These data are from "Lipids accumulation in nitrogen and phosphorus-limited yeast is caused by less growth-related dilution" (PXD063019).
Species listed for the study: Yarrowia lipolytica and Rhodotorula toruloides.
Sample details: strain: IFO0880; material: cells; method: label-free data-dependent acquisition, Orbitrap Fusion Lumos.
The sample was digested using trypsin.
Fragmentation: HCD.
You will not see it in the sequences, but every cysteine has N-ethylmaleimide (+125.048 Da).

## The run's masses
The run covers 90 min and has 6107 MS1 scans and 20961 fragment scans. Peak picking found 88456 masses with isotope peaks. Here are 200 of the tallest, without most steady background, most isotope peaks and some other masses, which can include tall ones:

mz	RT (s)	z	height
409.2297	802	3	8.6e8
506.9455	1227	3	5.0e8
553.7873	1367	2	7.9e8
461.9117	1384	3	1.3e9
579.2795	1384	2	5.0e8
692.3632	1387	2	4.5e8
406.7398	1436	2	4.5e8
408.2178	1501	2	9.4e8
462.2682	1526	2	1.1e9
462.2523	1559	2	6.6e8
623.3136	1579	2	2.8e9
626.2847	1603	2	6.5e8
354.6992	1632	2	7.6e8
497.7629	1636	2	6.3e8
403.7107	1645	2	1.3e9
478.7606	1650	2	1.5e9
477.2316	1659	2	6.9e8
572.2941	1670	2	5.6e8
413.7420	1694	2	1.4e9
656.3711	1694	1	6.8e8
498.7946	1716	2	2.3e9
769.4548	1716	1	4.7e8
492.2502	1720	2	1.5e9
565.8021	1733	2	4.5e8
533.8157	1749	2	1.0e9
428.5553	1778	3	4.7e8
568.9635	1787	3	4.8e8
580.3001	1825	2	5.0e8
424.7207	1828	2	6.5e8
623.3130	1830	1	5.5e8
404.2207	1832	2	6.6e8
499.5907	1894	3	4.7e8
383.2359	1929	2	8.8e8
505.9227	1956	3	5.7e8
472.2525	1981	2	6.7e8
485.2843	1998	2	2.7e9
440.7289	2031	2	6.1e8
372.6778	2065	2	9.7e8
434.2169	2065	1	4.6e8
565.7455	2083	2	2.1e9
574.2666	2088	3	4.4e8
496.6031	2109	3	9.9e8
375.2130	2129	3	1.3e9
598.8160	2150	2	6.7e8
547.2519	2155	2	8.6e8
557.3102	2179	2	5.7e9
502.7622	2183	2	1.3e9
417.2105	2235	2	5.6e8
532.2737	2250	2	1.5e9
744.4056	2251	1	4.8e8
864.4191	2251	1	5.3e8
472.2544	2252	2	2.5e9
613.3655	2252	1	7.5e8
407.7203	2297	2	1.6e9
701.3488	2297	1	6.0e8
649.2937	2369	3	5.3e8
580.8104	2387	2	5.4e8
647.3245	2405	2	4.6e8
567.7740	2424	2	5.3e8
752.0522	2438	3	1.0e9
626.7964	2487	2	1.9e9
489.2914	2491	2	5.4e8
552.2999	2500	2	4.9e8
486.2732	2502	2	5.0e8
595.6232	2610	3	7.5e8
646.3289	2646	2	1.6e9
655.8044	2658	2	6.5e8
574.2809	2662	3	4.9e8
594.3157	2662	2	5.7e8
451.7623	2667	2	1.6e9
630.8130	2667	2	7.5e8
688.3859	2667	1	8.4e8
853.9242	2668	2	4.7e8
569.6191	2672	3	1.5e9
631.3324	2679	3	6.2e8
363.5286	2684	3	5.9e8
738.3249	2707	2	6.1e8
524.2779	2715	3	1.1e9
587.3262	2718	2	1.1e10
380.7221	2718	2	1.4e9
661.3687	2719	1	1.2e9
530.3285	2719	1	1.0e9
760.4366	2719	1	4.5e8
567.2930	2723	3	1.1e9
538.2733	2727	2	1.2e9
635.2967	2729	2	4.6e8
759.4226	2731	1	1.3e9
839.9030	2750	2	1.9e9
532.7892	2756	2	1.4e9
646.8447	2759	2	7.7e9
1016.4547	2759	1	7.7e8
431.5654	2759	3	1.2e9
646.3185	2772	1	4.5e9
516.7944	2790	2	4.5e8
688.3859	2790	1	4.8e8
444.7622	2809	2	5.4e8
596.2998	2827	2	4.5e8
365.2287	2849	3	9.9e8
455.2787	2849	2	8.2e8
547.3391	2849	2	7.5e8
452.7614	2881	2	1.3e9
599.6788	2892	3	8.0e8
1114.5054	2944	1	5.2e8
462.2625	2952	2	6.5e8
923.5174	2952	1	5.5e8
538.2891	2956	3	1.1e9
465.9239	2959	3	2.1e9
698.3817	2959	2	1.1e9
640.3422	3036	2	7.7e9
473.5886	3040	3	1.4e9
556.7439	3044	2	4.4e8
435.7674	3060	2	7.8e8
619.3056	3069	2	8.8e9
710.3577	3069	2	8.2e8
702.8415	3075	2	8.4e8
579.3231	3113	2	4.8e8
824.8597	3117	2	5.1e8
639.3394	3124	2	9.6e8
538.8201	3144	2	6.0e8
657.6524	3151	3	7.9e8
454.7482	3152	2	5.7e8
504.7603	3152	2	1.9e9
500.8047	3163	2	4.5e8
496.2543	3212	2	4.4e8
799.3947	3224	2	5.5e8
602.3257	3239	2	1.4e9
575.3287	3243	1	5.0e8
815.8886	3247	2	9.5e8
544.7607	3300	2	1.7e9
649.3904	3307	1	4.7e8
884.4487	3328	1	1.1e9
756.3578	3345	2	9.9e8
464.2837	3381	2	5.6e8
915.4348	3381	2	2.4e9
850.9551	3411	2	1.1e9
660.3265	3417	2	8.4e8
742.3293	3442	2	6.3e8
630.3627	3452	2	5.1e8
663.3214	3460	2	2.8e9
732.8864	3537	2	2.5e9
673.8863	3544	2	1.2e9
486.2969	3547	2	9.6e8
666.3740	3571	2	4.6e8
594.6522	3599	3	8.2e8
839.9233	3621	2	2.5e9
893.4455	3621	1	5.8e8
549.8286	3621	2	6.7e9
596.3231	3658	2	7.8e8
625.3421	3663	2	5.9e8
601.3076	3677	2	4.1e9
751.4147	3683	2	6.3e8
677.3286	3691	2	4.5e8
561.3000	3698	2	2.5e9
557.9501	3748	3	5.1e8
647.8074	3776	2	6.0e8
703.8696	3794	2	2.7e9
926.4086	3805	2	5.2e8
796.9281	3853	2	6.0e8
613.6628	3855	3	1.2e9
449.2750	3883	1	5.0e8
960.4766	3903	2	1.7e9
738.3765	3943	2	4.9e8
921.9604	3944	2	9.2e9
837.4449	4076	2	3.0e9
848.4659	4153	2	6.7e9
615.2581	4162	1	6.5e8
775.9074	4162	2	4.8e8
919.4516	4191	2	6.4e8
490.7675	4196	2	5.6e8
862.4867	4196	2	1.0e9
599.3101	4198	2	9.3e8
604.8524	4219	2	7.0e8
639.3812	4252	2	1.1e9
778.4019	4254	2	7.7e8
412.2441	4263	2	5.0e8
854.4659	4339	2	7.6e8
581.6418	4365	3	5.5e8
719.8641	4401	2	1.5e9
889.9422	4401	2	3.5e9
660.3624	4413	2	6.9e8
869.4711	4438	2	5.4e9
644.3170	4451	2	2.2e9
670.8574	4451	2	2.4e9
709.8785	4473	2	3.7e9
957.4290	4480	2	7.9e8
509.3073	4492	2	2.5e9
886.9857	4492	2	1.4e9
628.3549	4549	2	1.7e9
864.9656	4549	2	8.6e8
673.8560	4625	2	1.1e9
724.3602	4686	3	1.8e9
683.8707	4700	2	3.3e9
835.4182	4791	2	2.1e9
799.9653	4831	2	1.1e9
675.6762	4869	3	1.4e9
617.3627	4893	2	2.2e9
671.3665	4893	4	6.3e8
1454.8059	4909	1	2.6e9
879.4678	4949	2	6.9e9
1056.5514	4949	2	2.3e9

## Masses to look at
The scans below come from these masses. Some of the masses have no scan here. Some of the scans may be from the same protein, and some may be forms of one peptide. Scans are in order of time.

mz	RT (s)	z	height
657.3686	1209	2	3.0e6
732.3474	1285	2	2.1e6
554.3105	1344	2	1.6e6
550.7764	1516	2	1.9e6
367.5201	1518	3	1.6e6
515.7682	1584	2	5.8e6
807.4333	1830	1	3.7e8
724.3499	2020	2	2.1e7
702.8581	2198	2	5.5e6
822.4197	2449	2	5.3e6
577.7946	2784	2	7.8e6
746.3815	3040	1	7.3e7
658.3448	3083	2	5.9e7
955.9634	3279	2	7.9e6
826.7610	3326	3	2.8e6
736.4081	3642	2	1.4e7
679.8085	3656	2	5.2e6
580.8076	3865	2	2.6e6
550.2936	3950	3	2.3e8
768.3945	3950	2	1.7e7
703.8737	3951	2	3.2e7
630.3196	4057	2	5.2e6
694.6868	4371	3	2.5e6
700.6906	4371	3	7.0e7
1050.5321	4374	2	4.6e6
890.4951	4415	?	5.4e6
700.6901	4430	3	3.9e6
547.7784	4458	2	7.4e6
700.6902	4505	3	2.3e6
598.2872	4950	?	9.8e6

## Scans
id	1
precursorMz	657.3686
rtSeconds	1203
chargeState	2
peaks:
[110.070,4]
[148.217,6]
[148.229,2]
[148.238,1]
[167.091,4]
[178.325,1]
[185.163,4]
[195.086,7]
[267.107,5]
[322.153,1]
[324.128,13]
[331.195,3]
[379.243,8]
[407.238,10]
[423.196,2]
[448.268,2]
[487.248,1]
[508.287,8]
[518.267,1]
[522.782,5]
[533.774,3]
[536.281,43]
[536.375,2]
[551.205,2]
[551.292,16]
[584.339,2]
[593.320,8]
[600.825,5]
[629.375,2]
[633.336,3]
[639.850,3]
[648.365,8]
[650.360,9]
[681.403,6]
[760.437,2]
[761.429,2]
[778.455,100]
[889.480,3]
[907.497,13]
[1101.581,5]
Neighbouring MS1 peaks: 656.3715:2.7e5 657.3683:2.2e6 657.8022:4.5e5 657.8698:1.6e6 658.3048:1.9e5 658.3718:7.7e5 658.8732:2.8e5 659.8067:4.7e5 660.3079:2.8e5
What each peak is: no assignments
Peptide matches: no confident match

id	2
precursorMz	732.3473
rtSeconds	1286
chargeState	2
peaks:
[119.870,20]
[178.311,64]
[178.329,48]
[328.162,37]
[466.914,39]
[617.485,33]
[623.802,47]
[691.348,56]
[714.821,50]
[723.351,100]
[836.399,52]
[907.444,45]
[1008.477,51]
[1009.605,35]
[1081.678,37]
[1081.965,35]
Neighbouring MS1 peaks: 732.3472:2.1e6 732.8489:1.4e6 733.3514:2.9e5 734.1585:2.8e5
What each peak is: y8 836.399 | y9 907.444 | y10 1008.477 | b3 328.162 | y12-H2O++ 623.802 | parent-H2O++ 723.351
Peptide matches: {"QAQQTAADVTAGM(ox)R": 0.90}

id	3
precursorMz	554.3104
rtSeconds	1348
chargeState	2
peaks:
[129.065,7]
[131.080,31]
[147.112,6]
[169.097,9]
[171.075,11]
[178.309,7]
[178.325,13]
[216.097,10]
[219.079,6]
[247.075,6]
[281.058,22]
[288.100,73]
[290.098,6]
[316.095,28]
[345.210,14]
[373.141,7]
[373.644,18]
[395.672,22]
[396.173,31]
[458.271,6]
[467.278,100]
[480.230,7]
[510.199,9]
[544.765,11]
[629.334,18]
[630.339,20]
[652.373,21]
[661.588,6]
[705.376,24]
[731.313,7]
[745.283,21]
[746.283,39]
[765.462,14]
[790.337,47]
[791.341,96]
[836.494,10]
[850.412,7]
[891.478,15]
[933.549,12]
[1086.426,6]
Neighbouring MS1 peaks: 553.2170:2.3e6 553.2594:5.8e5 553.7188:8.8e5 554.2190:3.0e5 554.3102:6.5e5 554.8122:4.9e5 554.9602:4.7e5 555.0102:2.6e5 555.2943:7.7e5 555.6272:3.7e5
What each peak is: y1 147.112 | y3 345.210 | y6 652.373 | y7 765.462 | y8 836.494 | y9 933.549 | y9++ 467.278 | y9-H2O++ 458.271
Peptide matches: {"SSPALVAHPTK": 0.95}

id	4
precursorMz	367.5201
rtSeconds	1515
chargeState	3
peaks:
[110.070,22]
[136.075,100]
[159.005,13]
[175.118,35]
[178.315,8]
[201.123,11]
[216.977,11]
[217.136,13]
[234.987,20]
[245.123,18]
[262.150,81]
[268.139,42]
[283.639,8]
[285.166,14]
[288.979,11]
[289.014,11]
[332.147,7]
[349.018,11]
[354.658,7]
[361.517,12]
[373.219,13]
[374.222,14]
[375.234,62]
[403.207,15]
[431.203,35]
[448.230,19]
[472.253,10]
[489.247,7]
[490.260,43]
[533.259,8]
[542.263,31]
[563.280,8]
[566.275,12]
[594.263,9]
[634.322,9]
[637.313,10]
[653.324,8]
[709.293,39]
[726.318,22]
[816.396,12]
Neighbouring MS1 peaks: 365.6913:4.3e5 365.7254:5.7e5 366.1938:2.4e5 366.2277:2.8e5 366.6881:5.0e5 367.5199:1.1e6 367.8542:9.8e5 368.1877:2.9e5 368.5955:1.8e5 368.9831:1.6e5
What each peak is: y1 175.118 | y2 262.150 | y3 375.234 | y4 490.260 | y5 653.324 | b2 285.166 | b3 448.230 | b5 726.318 | y2-NH3 245.123 | y4-H2O 472.253 | b2-NH3 268.139 | b3-NH3 431.203 | b4-NH3 594.263 | b5-NH3 709.293 | b5-H2O++ 354.658 | parent-H2O+++ 361.517 | internal IS 201.123 | immonium Y 136.075
Peptide matches: {"QRYYDISR": 0.99}

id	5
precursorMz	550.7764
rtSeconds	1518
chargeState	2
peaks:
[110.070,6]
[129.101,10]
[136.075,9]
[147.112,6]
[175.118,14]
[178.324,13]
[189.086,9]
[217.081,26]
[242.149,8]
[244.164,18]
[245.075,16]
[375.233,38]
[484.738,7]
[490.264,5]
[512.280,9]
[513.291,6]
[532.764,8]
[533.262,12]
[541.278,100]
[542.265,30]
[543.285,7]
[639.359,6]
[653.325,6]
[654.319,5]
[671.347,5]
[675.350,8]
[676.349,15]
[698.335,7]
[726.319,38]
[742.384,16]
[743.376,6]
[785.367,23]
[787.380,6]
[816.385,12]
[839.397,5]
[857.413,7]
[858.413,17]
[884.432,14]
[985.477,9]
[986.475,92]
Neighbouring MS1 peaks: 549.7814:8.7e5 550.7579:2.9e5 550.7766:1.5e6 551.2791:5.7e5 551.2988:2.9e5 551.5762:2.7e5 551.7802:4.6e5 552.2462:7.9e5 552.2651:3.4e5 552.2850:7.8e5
The same neutral mass as scan 4, at another charge and at about the same time. Shared peaks include scan 4's b5, y1, y3, y4 and y5.
What each peak is: y1 175.118 | y3 375.233 | y4 490.264 | y5 653.325 | y6 816.385 | b5 726.319 | b6 839.397 | parent-NH3++ 542.265 | immonium Y 136.075
Peptide matches: {"QRYYDISR": 0.99}

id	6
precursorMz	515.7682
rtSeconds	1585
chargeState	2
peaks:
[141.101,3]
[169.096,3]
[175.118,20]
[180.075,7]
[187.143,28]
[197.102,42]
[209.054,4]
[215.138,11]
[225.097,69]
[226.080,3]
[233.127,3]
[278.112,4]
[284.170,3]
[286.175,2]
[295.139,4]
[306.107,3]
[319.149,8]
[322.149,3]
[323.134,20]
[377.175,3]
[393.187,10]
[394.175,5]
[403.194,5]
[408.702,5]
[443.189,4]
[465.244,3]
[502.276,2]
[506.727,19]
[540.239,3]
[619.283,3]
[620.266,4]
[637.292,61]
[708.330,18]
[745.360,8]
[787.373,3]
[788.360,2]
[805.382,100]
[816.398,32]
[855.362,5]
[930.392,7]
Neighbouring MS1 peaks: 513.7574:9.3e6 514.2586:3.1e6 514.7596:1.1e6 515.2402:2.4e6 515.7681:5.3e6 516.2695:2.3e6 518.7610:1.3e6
What each peak is: y2 284.170 | y4 502.276 | y6 745.360 | y7 816.398 | y7++ 408.702 | y8++ 465.244 | b2 215.138 | b3 286.175 | a2 187.143
Peptide matches: {"TLANEAFHK": 0.99}

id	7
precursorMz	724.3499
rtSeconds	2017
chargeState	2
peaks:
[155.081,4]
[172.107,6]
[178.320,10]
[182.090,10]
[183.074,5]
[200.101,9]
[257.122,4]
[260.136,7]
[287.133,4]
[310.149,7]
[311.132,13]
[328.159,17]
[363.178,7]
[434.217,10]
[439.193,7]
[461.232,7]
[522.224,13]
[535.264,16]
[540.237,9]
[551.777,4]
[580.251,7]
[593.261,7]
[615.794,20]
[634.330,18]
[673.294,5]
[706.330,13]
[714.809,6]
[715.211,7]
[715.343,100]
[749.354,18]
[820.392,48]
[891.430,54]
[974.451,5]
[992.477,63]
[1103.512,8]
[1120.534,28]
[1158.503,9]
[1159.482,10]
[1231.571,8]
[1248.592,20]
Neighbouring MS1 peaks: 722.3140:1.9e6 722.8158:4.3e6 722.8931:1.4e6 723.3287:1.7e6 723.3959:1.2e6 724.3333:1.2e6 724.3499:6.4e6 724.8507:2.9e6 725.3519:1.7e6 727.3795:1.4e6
Against scan 2, this peptide measures about 15.99 Da lighter. The peaks in common include that scan's b3. Moved by the same mass: scan 2's y8 to 820.392, y9 to 891.430, y10 to 992.477.
What each peak is: y3 363.178 | y4 434.217 | y5 535.264 | y6 634.330 | y7 749.354 | y8 820.392 | y9 891.430 | y10 992.477 | y11 1120.534 | y12 1248.592 | b2 200.101 | b3 328.159 | y11-NH3 1103.512 | y12-NH3 1231.571 | y12-H2O++ 615.794 | b2-H2O 182.090 | b2-NH3 183.074 | b3-H2O 310.149 | b3-NH3 311.132 | b4-NH3 439.193 | b5-NH3 540.237 | a2 172.107 | parent-H2O++ 715.343 | internal QQ 257.122
Peptide matches: {"QAQQTAADVTAGMR": 0.99}

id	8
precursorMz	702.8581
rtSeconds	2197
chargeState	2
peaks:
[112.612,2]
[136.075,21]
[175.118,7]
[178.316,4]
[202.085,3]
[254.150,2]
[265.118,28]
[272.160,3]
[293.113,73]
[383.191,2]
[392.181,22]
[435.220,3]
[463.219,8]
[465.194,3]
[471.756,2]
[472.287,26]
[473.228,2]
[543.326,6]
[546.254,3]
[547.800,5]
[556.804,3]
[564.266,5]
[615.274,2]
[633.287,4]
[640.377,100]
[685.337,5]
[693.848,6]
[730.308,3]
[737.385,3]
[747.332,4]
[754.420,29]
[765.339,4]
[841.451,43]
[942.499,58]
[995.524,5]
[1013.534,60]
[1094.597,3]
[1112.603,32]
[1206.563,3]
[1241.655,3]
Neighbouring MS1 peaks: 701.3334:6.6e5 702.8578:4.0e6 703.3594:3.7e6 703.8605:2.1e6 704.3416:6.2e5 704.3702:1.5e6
What each peak is: y1 175.118 | y4 472.287 | y5 543.326 | y6 640.377 | y7 754.420 | y8 841.451 | y9 942.499 | y9++ 471.756 | y10 1013.534 | y11 1112.603 | y11++ 556.804 | y12 1241.655 | b2 293.113 | b3 392.181 | b4 463.219 | b5 564.266 | b7 765.339 | y10-H2O 995.524 | y11-H2O 1094.597 | y11-H2O++ 547.800 | b5-H2O 546.254 | b6-H2O 633.287 | b7-H2O 747.332 | a2 265.118 | a4 435.220 | parent-H2O++ 693.848 | internal VAT-H2O 254.150 | internal VAT 272.160 | immonium Y 136.075
Peptide matches: {"YEVATSNPAPTVR": 0.99}

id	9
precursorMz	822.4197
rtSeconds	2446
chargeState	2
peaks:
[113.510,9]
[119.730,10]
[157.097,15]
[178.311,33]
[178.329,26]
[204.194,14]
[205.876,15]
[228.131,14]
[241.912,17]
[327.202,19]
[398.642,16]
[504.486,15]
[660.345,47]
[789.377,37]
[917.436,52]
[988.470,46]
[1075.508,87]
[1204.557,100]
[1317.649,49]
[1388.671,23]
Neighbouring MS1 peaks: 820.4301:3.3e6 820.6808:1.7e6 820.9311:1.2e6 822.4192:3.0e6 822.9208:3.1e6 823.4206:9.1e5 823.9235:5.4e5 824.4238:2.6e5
What each peak is: y7 660.345 | y8 789.377 | y9 917.436 | y10 988.470 | y11 1075.508 | y12 1204.557 | y13 1317.649 | y14 1388.671 | b2 157.097 | b4 327.202
Peptide matches: {"VGVALESAQEGGSNAVR": 0.99}

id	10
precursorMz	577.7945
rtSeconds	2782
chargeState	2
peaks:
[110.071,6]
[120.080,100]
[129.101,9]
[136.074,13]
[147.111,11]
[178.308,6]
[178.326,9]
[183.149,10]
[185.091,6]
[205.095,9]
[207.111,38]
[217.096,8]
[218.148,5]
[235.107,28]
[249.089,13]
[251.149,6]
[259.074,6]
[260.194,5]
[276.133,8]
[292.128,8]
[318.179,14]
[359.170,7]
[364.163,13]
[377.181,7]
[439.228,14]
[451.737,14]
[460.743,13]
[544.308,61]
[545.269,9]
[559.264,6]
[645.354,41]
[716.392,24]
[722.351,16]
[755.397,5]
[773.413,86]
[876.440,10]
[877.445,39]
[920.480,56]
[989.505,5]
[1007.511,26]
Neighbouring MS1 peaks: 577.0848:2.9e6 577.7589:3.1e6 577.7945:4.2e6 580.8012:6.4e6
What each peak is: y1 147.111 | y2 218.148 | y6 544.308 | y7 645.354 | y8 716.392 | y9 773.413 | y10 920.480 | y10++ 460.743 | y11 1007.511 | b2 235.107 | y1-H2O 129.101 | y9-H2O 755.397 | y10-H2O++ 451.737 | y11-H2O 989.505 | b2-H2O 217.096 | b3-H2O 364.163 | a2 207.111 | internal PS 185.091 | internal FG 205.095 | internal FGA 276.133 | internal SFG 292.128 | internal FGAT 377.181 | immonium F 120.080
Peptide matches: {"FSFGATPSAAAK": 0.99}

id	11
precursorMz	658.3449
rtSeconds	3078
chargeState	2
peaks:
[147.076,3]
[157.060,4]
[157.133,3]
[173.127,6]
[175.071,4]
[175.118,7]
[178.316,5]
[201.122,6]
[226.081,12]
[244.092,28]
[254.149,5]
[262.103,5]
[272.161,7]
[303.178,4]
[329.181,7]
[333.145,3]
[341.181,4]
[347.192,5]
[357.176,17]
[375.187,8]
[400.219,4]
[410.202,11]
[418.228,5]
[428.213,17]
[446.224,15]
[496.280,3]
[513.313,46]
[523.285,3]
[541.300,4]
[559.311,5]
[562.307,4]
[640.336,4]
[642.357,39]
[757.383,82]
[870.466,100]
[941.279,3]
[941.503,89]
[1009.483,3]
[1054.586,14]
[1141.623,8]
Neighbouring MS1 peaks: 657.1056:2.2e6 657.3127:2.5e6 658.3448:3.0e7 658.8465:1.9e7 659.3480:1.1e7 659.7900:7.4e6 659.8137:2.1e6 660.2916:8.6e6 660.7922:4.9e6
What each peak is: y1 175.118 | y2 303.178 | y4 513.313 | y5 642.357 | y6 757.383 | y7 870.466 | y8 941.503 | y9 1054.586 | y10 1141.623 | b2 175.071 | b3 262.103 | b4 375.187 | b5 446.224 | b6 559.311 | y10-H2O++ 562.307 | b2-H2O 157.060 | b3-H2O 244.092 | b4-H2O 357.176 | b5-H2O 428.213 | b6-H2O 541.300 | a2 147.076 | a4 347.192 | a5 418.228 | internal SL-CO 173.127 | internal SL 201.122 | internal SLA-H2O 254.149 | internal SLA 272.161
Peptide matches: {"SSSLALDEPLQR": 0.99}

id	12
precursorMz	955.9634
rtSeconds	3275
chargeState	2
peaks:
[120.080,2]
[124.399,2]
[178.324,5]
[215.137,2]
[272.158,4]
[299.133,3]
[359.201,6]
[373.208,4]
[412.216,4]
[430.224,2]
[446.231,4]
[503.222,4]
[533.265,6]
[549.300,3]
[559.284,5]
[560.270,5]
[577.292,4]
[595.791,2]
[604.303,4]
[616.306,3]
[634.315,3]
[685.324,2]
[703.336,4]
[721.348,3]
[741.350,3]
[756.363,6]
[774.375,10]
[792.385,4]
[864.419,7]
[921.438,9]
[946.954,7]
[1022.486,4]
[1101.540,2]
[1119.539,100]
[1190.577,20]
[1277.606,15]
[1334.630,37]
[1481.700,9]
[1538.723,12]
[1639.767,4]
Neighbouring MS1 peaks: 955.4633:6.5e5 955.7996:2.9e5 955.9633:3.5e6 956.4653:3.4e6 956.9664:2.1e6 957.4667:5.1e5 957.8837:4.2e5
What each peak is: y3 359.201 | y4 446.231 | y5 533.265 | y6 604.303 | y8 864.419 | y9 921.438 | y10 1022.486 | y11 1119.539 | y11++ 560.270 | y12 1190.577 | y12++ 595.791 | y13 1277.606 | y14 1334.630 | y15 1481.700 | y15++ 741.350 | y16 1538.723 | y17 1639.767 | b3 272.158 | b4 373.208 | b5 430.224 | b6 577.292 | b7 634.315 | b8 721.348 | b9 792.385 | y11-H2O 1101.540 | b5-H2O 412.216 | b6-H2O 559.284 | b7-H2O 616.306 | b8-H2O 703.336 | b9-H2O 774.375 | a6 549.300 | parent-H2O++ 946.954 | internal LT 215.137 | immonium F 120.080
Peptide matches: {"SALTGFGSAPTGPYASSPSR": 0.99}

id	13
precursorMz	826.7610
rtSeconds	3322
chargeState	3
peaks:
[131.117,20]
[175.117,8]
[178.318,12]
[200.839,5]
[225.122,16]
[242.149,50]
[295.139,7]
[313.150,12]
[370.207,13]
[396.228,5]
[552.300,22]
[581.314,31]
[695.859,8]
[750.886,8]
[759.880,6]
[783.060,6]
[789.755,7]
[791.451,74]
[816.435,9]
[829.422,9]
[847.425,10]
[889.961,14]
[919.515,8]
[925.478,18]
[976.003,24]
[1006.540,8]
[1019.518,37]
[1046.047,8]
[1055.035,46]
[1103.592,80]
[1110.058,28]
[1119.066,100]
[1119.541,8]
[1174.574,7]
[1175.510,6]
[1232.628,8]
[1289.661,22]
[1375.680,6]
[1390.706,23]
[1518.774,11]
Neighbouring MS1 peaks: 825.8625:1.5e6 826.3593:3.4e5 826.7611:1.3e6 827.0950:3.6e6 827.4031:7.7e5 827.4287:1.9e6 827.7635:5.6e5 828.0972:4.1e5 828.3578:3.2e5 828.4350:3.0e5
What each peak is: y1 175.117 | y5 581.314 | y7 791.451 | y7++ 396.228 | y8 919.515 | y9 1006.540 | y10 1103.592 | y10++ 552.300 | y11 1232.628 | y12 1289.661 | y13 1390.706 | y13++ 695.859 | y14 1518.774 | y14++ 759.880 | y15++ 816.435 | y16++ 889.961 | y17++ 925.478 | y18++ 976.003 | y19++ 1019.518 | y20++ 1055.035 | y21++ 1119.066 | b2 242.149 | b3 370.207 | b8 847.425 | b13 1375.680 | y14-H2O++ 750.886 | y21-H2O++ 1110.058 | y22-NH3++ 1174.574 | b2-NH3 225.122 | b8-H2O 829.422 | internal PSQ-H2O 295.139 | internal PSQ 313.150
Peptide matches: {"LQQASTAFLQTGEPSQPLPATHR": 0.99}

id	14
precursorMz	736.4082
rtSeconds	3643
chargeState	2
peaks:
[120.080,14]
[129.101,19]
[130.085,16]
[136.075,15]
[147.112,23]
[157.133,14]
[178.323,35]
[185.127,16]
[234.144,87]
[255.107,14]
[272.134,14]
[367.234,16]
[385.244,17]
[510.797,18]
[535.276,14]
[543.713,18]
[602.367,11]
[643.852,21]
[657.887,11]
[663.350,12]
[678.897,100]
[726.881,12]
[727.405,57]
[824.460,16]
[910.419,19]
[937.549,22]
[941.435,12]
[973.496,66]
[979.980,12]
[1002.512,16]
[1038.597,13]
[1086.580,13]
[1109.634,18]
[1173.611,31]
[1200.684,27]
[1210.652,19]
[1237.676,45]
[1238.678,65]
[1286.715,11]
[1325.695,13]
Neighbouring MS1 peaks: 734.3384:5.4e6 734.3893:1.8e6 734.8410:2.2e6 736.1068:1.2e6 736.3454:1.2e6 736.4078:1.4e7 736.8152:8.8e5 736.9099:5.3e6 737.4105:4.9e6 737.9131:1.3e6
What each peak is: y1 147.112 | y2 234.144 | y5 535.276 | y12 1200.684 | y13++ 678.897 | b2 272.134 | b8 824.460 | b9 937.549 | b10 1038.597 | b11 1109.634 | b12 1238.678 | b13 1325.695 | b13++ 663.350 | y1-H2O 129.101 | y1-NH3 130.085 | b2-NH3 255.107 | b10-H2O++ 510.797 | parent-H2O++ 727.405 | internal AL-CO 157.133 | internal AL 185.127 | internal ALSL 385.244
Peptide matches: {"DRPAALSLLTAESK": 0.99}

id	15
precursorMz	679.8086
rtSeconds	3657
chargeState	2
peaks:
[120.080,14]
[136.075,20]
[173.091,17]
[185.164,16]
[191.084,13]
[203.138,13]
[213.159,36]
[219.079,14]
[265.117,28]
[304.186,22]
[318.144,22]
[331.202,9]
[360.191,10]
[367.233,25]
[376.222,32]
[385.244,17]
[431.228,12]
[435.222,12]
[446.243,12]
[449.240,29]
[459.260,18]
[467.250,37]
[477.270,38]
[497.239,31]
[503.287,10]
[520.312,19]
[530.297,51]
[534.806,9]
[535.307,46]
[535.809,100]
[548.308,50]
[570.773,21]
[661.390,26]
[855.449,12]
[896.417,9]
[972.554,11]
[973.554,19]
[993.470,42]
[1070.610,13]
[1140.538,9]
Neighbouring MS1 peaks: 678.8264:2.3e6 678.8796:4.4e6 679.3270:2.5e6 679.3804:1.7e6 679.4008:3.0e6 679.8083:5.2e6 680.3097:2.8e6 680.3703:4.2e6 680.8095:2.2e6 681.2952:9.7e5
What each peak is: y4 446.243 | y8 896.417 | y9 993.470 | y9++ 497.239 | y10 1140.538 | y10++ 570.773 | b2 219.079 | a2 191.084 | immonium F 120.080 | immonium Y 136.075
Peptide matches: {"SMFPDYATPAMK": 0.90}

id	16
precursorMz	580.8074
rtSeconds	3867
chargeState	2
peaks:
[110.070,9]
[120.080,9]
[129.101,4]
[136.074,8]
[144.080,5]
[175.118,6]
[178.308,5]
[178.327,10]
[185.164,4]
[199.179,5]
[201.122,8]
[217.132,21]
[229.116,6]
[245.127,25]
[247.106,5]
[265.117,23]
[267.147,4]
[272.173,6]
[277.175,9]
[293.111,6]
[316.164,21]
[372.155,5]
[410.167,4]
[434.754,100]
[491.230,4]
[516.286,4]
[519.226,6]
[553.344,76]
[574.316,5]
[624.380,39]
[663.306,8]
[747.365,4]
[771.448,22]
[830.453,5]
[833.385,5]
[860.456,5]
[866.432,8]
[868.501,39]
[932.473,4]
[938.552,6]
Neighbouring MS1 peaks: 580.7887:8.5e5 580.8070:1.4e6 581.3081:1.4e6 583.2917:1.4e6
What each peak is: y1 175.118 | y5 553.344 | y5++ 277.175 | y6 624.380 | y7 771.448 | y8 868.501 | y8++ 434.754 | y9++ 516.286 | b2 293.111 | b3-H2O 372.155 | b4-H2O 519.226 | a2 265.117 | internal PF-CO 217.132 | internal PF 245.127 | internal PFA 316.164 | immonium F 120.080 | immonium Y 136.074
Peptide matches: {"EYPFAPPALR": 0.99}

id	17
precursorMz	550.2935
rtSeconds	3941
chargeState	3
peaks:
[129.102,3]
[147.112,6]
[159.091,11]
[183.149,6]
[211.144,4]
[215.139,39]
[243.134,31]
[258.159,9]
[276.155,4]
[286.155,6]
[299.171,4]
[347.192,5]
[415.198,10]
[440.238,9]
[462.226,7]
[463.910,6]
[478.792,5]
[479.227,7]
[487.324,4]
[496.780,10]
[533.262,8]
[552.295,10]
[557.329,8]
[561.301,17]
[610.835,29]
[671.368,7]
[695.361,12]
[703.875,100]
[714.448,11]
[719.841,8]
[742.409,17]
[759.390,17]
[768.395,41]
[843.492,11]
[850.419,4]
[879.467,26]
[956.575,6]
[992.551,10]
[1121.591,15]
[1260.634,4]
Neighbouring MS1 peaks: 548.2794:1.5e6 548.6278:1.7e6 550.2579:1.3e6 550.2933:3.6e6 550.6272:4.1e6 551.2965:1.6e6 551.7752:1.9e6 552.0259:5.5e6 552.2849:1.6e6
What each peak is: y1 147.112 | y2 276.155 | y3 347.192 | y5 557.329 | y6 671.368 | y7 742.409 | y8 879.467 | y8++ 440.238 | y9 992.551 | y9++ 496.780 | y10 1121.591 | y10++ 561.301 | y11++ 610.835 | y12++ 703.875 | y13++ 768.395 | b2 243.134 | y1-H2O 129.102 | y10-H2O++ 552.295 | y12-NH3++ 695.361 | y13-H2O++ 759.390 | a2 215.139 | internal PL-CO 183.149 | internal PL 211.144 | internal WV-CO 258.159 | internal WV 286.155 | internal EWV 415.198 | immonium W 159.091
Peptide matches: {"IEWVEIHANPLAEK": 0.99}
Likely also present: AALENLVAVAK (2+), giving y5 487.324 | y7 714.448 | y8 843.492 | y9 956.575

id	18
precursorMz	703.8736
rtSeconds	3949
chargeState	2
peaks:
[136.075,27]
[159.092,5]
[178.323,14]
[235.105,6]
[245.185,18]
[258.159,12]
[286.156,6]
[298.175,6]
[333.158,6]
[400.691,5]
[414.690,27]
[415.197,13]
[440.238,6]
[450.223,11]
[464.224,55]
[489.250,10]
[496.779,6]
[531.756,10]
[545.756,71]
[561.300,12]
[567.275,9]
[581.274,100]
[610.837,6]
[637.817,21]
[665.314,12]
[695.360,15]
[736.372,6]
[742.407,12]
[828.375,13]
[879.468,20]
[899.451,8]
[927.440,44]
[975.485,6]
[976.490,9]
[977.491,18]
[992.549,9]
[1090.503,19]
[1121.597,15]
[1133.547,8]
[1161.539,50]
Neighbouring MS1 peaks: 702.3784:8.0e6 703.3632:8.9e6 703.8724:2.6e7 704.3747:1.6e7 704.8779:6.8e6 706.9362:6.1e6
Against scan 17, the neutral mass is about 242.13 Da lighter. The two peak together, so the shorter may have broken off the longer in the ion source. Shared peaks include that scan's y7, y8, y8++, y9, y9++, y10, y10++ and y11++.
What each peak is: y7 742.407 | y8 879.468 | y8++ 440.238 | y9 992.549 | y9++ 496.779 | y10 1121.597 | y10++ 561.300 | y11++ 610.837 | b2 286.156 | b3 415.197 | b6 736.372 | a2 258.159 | parent-NH3++ 695.360 | immonium W 159.092
Peptide matches: {"WVEIHANPLAEK": 0.99}

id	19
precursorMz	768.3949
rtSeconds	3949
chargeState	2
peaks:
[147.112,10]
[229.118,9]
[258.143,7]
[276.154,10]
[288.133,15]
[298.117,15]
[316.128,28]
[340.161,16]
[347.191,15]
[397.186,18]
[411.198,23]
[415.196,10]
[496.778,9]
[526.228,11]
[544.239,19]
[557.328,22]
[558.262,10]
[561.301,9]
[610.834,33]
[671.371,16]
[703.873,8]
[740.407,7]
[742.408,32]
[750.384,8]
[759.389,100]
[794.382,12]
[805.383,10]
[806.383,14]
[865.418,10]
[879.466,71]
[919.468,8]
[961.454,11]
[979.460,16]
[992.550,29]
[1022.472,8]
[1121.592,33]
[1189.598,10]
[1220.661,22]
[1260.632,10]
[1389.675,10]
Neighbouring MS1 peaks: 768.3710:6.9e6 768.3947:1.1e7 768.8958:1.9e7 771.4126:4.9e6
Against scan 17, the neutral mass is about 113.08 Da lighter. The two peak together, so the shorter may have broken off the longer in the ion source. Shared peaks include scan 17's y7, y8, y9, y9++, y10, y10++, y11++ and y12++.
What each peak is: y1 147.112 | y2 276.154 | y3 347.191 | y5 557.328 | y6 671.371 | y7 742.408 | y8 879.466 | y9 992.550 | y9++ 496.778 | y10 1121.592 | y10++ 561.301 | y11 1220.661 | y11++ 610.834 | y12++ 703.873 | b2 316.128 | b3 415.196 | b4 544.239 | b6 794.382 | b7 865.418 | b8 979.460 | b10 1189.598 | b11 1260.632 | b12 1389.675 | y2-H2O 258.143 | b2-H2O 298.117 | b3-H2O 397.186 | b4-H2O 526.228 | b8-H2O 961.454 | a2 288.133 | parent-H2O++ 759.389 | internal VE 229.118
Peptide matches: {"EWVEIHANPLAEK": 0.99}

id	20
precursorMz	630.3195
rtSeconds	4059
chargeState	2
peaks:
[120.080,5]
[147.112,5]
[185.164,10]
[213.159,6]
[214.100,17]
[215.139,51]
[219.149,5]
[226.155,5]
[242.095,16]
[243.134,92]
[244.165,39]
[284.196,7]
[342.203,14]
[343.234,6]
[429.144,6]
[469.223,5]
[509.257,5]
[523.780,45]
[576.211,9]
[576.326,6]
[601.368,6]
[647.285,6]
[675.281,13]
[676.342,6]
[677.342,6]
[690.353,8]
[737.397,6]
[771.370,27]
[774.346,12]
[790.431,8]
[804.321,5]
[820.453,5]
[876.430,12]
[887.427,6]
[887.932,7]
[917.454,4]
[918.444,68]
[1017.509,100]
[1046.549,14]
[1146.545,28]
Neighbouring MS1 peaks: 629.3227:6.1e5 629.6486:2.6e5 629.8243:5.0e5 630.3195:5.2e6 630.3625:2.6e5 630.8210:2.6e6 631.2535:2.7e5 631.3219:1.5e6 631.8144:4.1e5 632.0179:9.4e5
What each peak is: y1 147.112 | y2 244.165 | y3 343.234 | y6 771.370 | y7 918.444 | y8 1017.509 | y8++ 509.257 | y9 1146.545 | b2 243.134 | b3 342.203 | y2-H2O 226.155 | a2 215.139 | internal CEA 429.144 | internal FCEA 576.211 | immonium F 120.080
Peptide matches: {"IEVFCEAVPK": 0.99}

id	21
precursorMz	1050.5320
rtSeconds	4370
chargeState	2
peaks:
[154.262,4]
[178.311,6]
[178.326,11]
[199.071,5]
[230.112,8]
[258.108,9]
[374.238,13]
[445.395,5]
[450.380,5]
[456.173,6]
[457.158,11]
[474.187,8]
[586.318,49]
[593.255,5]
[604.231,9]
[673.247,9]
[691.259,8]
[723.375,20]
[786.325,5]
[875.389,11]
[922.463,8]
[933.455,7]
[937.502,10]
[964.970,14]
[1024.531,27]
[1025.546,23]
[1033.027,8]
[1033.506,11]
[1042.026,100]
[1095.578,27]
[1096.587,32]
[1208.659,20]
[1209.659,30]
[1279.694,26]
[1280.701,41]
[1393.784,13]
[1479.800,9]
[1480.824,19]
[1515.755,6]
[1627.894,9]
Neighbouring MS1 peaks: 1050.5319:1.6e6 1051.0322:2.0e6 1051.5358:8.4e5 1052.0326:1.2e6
What each peak is: y4 374.238 | y6 586.318 | y7 723.375 | y9 937.502 | y10 1024.531 | y11 1095.578 | y12 1208.659 | y13 1279.694 | y15 1479.800 | b2 258.108 | b4 474.187 | b4-H2O 456.173 | b4-NH3 457.158 | b5-NH3 604.231 | b6-NH3 691.259 | b18-NH3++ 933.455 | a2 230.112 | parent-NH3++ 1042.026 | y11 isotope 1096.587
Peptide matches: {"QESEFSLALASTLHPDGVAK": 0.99}

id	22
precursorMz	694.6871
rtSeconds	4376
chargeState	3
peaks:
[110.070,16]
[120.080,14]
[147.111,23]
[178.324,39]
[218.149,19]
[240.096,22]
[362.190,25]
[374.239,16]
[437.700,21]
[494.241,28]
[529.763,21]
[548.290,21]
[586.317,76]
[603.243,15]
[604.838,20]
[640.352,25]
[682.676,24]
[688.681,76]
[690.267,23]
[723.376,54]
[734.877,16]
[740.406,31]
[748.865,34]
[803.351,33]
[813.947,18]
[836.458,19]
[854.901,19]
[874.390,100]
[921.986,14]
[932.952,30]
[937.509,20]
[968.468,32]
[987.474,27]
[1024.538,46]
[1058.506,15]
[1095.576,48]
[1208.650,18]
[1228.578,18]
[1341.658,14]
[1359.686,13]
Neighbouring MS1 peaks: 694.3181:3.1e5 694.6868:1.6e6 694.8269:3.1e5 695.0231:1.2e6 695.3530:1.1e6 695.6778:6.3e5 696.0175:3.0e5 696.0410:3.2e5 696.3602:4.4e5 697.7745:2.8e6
Compared with scan 21, this peptide measures about 18.01 Da lighter. Shared peaks include scan 21's y4, y6, y7, y9, y10, y11 and y12. Shifted by that mass: that scan's b2 to 240.096.
What each peak is: y1 147.111 | y2 218.149 | y4 374.239 | y6 586.317 | y7 723.376 | y7++ 362.190 | y8 836.458 | y9 937.509 | y10 1024.538 | y11 1095.576 | y11++ 548.290 | y12 1208.650 | y12++ 604.838 | y13++ 640.352 | y15++ 740.406 | y16++ 813.947 | y18++ 921.986 | b2 240.096 | b5 603.243 | b6 690.267 | b7 803.351 | b8 874.390 | b9 987.474 | b10 1058.506 | b13 1359.686 | b14++ 748.865 | b16++ 854.901 | b18++ 932.952 | b19++ 968.468 | b12-H2O 1228.578 | b13-H2O 1341.658 | parent-H2O+++ 688.681 | immonium H 110.070 | immonium F 120.080
Peptide matches: {"QE(-h2o)SEFSLALASTLHPDGVAK": 0.55, "QES(-h2o)EFSLALASTLHPDGVAK": 0.20, "QESE(-h2o)FSLALASTLHPDGVAK": 0.15}
These differ only in where the modification sits.

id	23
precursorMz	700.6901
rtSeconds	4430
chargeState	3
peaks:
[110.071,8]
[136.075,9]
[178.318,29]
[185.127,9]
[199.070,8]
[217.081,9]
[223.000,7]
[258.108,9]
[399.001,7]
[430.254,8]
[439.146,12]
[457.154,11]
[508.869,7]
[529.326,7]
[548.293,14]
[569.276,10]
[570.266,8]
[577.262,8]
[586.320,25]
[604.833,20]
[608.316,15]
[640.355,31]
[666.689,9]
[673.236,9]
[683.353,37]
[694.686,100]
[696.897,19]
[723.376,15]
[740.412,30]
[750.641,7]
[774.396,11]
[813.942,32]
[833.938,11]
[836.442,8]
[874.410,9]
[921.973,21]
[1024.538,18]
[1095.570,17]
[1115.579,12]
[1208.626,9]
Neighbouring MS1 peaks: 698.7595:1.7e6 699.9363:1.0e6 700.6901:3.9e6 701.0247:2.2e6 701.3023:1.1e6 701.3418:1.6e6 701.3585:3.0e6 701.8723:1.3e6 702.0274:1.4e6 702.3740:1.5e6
The same neutral mass as scan 21, in a different charge state. Shared peaks include that scan's b2, y6, y7, y10 and y11.
What each peak is: y6 586.320 | y7 723.376 | y10 1024.538 | y11 1095.570 | y11++ 548.293 | y12++ 604.833 | y13++ 640.355 | y14++ 696.897 | y15++ 740.412 | y16++ 813.942 | y18++ 921.973 | b2 258.108 | b4-NH3 457.154 | parent-H2O+++ 694.686 | internal LA 185.127 | internal ES-H2O 199.070 | internal ES 217.081 | immonium H 110.071
Peptide matches: {"QESEFSLALASTLHPDGVAK": 0.99}

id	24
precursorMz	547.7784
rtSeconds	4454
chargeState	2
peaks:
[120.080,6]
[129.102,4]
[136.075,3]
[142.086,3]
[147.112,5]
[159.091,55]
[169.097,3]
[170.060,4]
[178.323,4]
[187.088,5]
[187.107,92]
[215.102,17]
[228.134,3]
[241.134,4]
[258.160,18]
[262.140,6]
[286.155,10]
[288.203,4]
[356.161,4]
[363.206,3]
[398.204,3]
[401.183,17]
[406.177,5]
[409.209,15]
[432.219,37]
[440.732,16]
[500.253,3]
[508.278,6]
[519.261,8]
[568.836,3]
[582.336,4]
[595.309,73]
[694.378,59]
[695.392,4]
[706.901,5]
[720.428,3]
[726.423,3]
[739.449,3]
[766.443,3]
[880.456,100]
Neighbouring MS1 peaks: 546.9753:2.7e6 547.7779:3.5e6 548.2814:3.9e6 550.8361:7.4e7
What each peak is: y1 147.112 | y2 262.140 | y3 409.209 | y4 508.278 | y5 595.309 | y6 694.378 | y7 880.456 | y7++ 440.732 | b2 215.102 | b3 401.183 | b4 500.253 | y1-H2O 129.102 | y7-NH3++ 432.219 | a2 187.107 | internal VW-CO 258.160 | internal VW 286.155 | immonium F 120.080 | immonium W 159.091
Peptide matches: {"DVWVSVFDK": 0.99}

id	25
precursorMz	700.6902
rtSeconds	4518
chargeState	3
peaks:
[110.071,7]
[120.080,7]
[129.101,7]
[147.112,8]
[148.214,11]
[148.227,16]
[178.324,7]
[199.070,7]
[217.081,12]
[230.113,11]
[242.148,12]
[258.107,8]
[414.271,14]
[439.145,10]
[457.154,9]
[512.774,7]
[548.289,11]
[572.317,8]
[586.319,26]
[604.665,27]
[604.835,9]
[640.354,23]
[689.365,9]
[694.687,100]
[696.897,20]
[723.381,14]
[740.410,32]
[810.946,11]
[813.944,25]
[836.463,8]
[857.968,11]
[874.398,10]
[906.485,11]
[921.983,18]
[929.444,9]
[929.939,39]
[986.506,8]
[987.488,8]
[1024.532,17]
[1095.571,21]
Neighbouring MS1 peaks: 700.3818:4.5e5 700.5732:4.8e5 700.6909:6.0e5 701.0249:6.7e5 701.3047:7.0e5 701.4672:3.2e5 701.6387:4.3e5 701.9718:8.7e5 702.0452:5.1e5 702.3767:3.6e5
Same precursor as scan 23. The peaks in common include scan 23's y11, y11++, y12++, y13++, y14++, y15++, y16++ and y18++.
What each peak is: y1 147.112 | y6 586.319 | y7 723.381 | y8 836.463 | y10 1024.532 | y10++ 512.774 | y11 1095.571 | y11++ 548.289 | y12++ 604.835 | y13++ 640.354 | y14++ 696.897 | y15++ 740.410 | y16++ 813.944 | y18++ 921.983 | y19++ 986.506 | b2 258.107 | y1-H2O 129.101 | b4-NH3 457.154 | b8-H2O 874.398 | b9-H2O 987.488 | a2 230.113 | parent-H2O+++ 694.687 | internal ES-H2O 199.070 | internal ES 217.081 | immonium H 110.071 | immonium F 120.080
Peptide matches: {"QESEFSLALASTLHPDGVAK": 0.99}

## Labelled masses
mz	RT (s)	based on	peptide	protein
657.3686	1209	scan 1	unassigned	-
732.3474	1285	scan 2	QAQQTAADVTAGM(ox)R	Proteophosphoglycan ppg4 (A0A0K3CKA1)
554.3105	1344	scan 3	SSPALVAHPTK	Serine/arginine repetitive matrix protein 2 (A0A2S9ZXB7)
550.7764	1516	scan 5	QRYYDISR	Proteophosphoglycan ppg4 (A0A0K3CKA1)
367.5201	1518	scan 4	QRYYDISR	Proteophosphoglycan ppg4 (A0A0K3CKA1)
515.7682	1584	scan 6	TLANEAFHK	Proteophosphoglycan ppg4 (A0A0K3CKA1)
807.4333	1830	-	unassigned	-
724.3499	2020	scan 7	QAQQTAADVTAGMR	Proteophosphoglycan ppg4 (A0A0K3CKA1)
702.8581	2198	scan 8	YEVATSNPAPTVR	Serine/arginine repetitive matrix protein 2 (A0A2S9ZXB7)
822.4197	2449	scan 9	VGVALESAQEGGSNAVR	P-loop containing nucleoside triphosphate hydrolase protein (A0A0K3CDV6)
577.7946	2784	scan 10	FSFGATPSAAAK	BY PROTMAP: gi|472581160|gb|EMS18909.1| nuclear pore complex protein Nup214 [Rhodosporidium toruloides NP11] gi|647402806|emb|CDR49007.1| RHTO0S22e01134g1_1 [Rhodosporidium toruloides] (A0A0K3CN15)
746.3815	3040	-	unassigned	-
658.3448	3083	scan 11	SSSLALDEPLQR	BY PROTMAP: gi|472581160|gb|EMS18909.1| nuclear pore complex protein Nup214 [Rhodosporidium toruloides NP11] gi|647402806|emb|CDR49007.1| RHTO0S22e01134g1_1 [Rhodosporidium toruloides] (A0A0K3CN15)
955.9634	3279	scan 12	SALTGFGSAPTGPYASSPSR	P-loop containing nucleoside triphosphate hydrolase protein (A0A0K3CDV6)
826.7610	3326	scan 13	LQQASTAFLQTGEPSQPLPATHR	Proteophosphoglycan ppg4 (A0A0K3CKA1)
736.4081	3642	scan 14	DRPAALSLLTAESK	P-loop containing nucleoside triphosphate hydrolase protein (A0A0K3CDV6)
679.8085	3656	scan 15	SMFPDYATPAMK	BY PROTMAP: gi|472582096|gb|EMS19798.1| ubiquitin-conjugating enzyme E2 J2 [Rhodosporidium toruloides NP11] gi|647394312|emb|CDR35540.1| RHTO0S01e01618g1_1 [Rhodosporidium toruloides] (A0A0K3CLJ8)
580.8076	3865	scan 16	EYPFAPPALR	BY PROTMAP: gi|472582096|gb|EMS19798.1| ubiquitin-conjugating enzyme E2 J2 [Rhodosporidium toruloides NP11] gi|647394312|emb|CDR35540.1| RHTO0S01e01618g1_1 [Rhodosporidium toruloides] (A0A0K3CLJ8)
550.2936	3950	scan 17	IEWVEIHANPLAEK	Peptidyl-prolyl cis-trans isomerase (A0A2T0A572)
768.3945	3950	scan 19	EWVEIHANPLAEK	Peptidyl-prolyl cis-trans isomerase (A0A2T0A572)
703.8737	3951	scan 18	WVEIHANPLAEK	Peptidyl-prolyl cis-trans isomerase (A0A2T0A572)
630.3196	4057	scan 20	IEVFCEAVPK	Peptidyl-prolyl cis-trans isomerase (A0A2T0A572)
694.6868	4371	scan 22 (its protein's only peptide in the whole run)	QE(-h2o)SEFSLALASTLHPDGVAK (site uncertain)	RNA polymerase Rpb8-domain containing protein (A0A2T0A428) (rests on one peptide)
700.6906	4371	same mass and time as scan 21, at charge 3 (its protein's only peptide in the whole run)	QESEFSLALASTLHPDGVAK	RNA polymerase Rpb8-domain containing protein (A0A2T0A428) (rests on one peptide)
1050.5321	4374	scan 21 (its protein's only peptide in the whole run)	QESEFSLALASTLHPDGVAK	RNA polymerase Rpb8-domain containing protein (A0A2T0A428) (rests on one peptide)
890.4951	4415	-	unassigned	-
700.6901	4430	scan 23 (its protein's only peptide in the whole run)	QESEFSLALASTLHPDGVAK	RNA polymerase Rpb8-domain containing protein (A0A2T0A428) (rests on one peptide)
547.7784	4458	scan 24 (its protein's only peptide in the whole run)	DVWVSVFDK	BY PROTMAP: gi|472585057|gb|EMS22623.1| bet3 family protein [Rhodosporidium toruloides NP11] gi|647403378|emb|CDR49506.1| RHTO0S27e01112g1_1 [Rhodosporidium toruloides] (A0A0K3CJD0) (rests on one peptide)
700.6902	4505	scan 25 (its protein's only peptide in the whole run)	QESEFSLALASTLHPDGVAK	RNA polymerase Rpb8-domain containing protein (A0A2T0A428) (rests on one peptide)
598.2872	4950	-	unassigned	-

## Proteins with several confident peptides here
- Scans 2, 4, 5, 6, 7 and 13: 4 peptides of Proteophosphoglycan ppg4 (FGENESH: predicted gene_12.115, A0A0K3CKA1). These scans cover residues 55-77, 652-659, 704-712 and 728-741 of its 778 residues.
- Scans 3 and 8: 2 peptides of Serine/arginine repetitive matrix protein 2 (AAT19DRAFT_11122, A0A2S9ZXB7). These scans cover residues 140-152 and 175-185 of its 594 residues.
- Scans 9, 12 and 14: 3 peptides of P-loop containing nucleoside triphosphate hydrolase protein (FGENESH: predicted gene_2.371, A0A0K3CDV6). These scans cover residues 619-632, 671-687 and 745-764 of its 1134 residues.
- Scans 10 and 11: 2 peptides of BY PROTMAP: gi|472581160|gb|EMS18909.1| nuclear pore complex protein Nup214 [Rhodosporidium toruloides NP11] gi|647402806|emb|CDR49007.1| RHTO0S22e01134g1_1 [Rhodosporidium toruloides] (FGENESH: predicted gene_15.166, A0A0K3CN15). These scans cover residues 648-659 and 1689-1700 of its 2160 residues.
- Scans 15 and 16: 2 peptides of BY PROTMAP: gi|472582096|gb|EMS19798.1| ubiquitin-conjugating enzyme E2 J2 [Rhodosporidium toruloides NP11] gi|647394312|emb|CDR35540.1| RHTO0S01e01618g1_1 [Rhodosporidium toruloides] (FGENESH: predicted gene_10.280, A0A0K3CLJ8). These scans cover residues 64-73 and 152-163 of its 188 residues.
- Scans 17, 18, 19 and 20: 4 peptides of Peptidyl-prolyl cis-trans isomerase (AAT19DRAFT_15924, A0A2T0A572). These scans cover residues 14-23 and 149-162 of its 163 residues.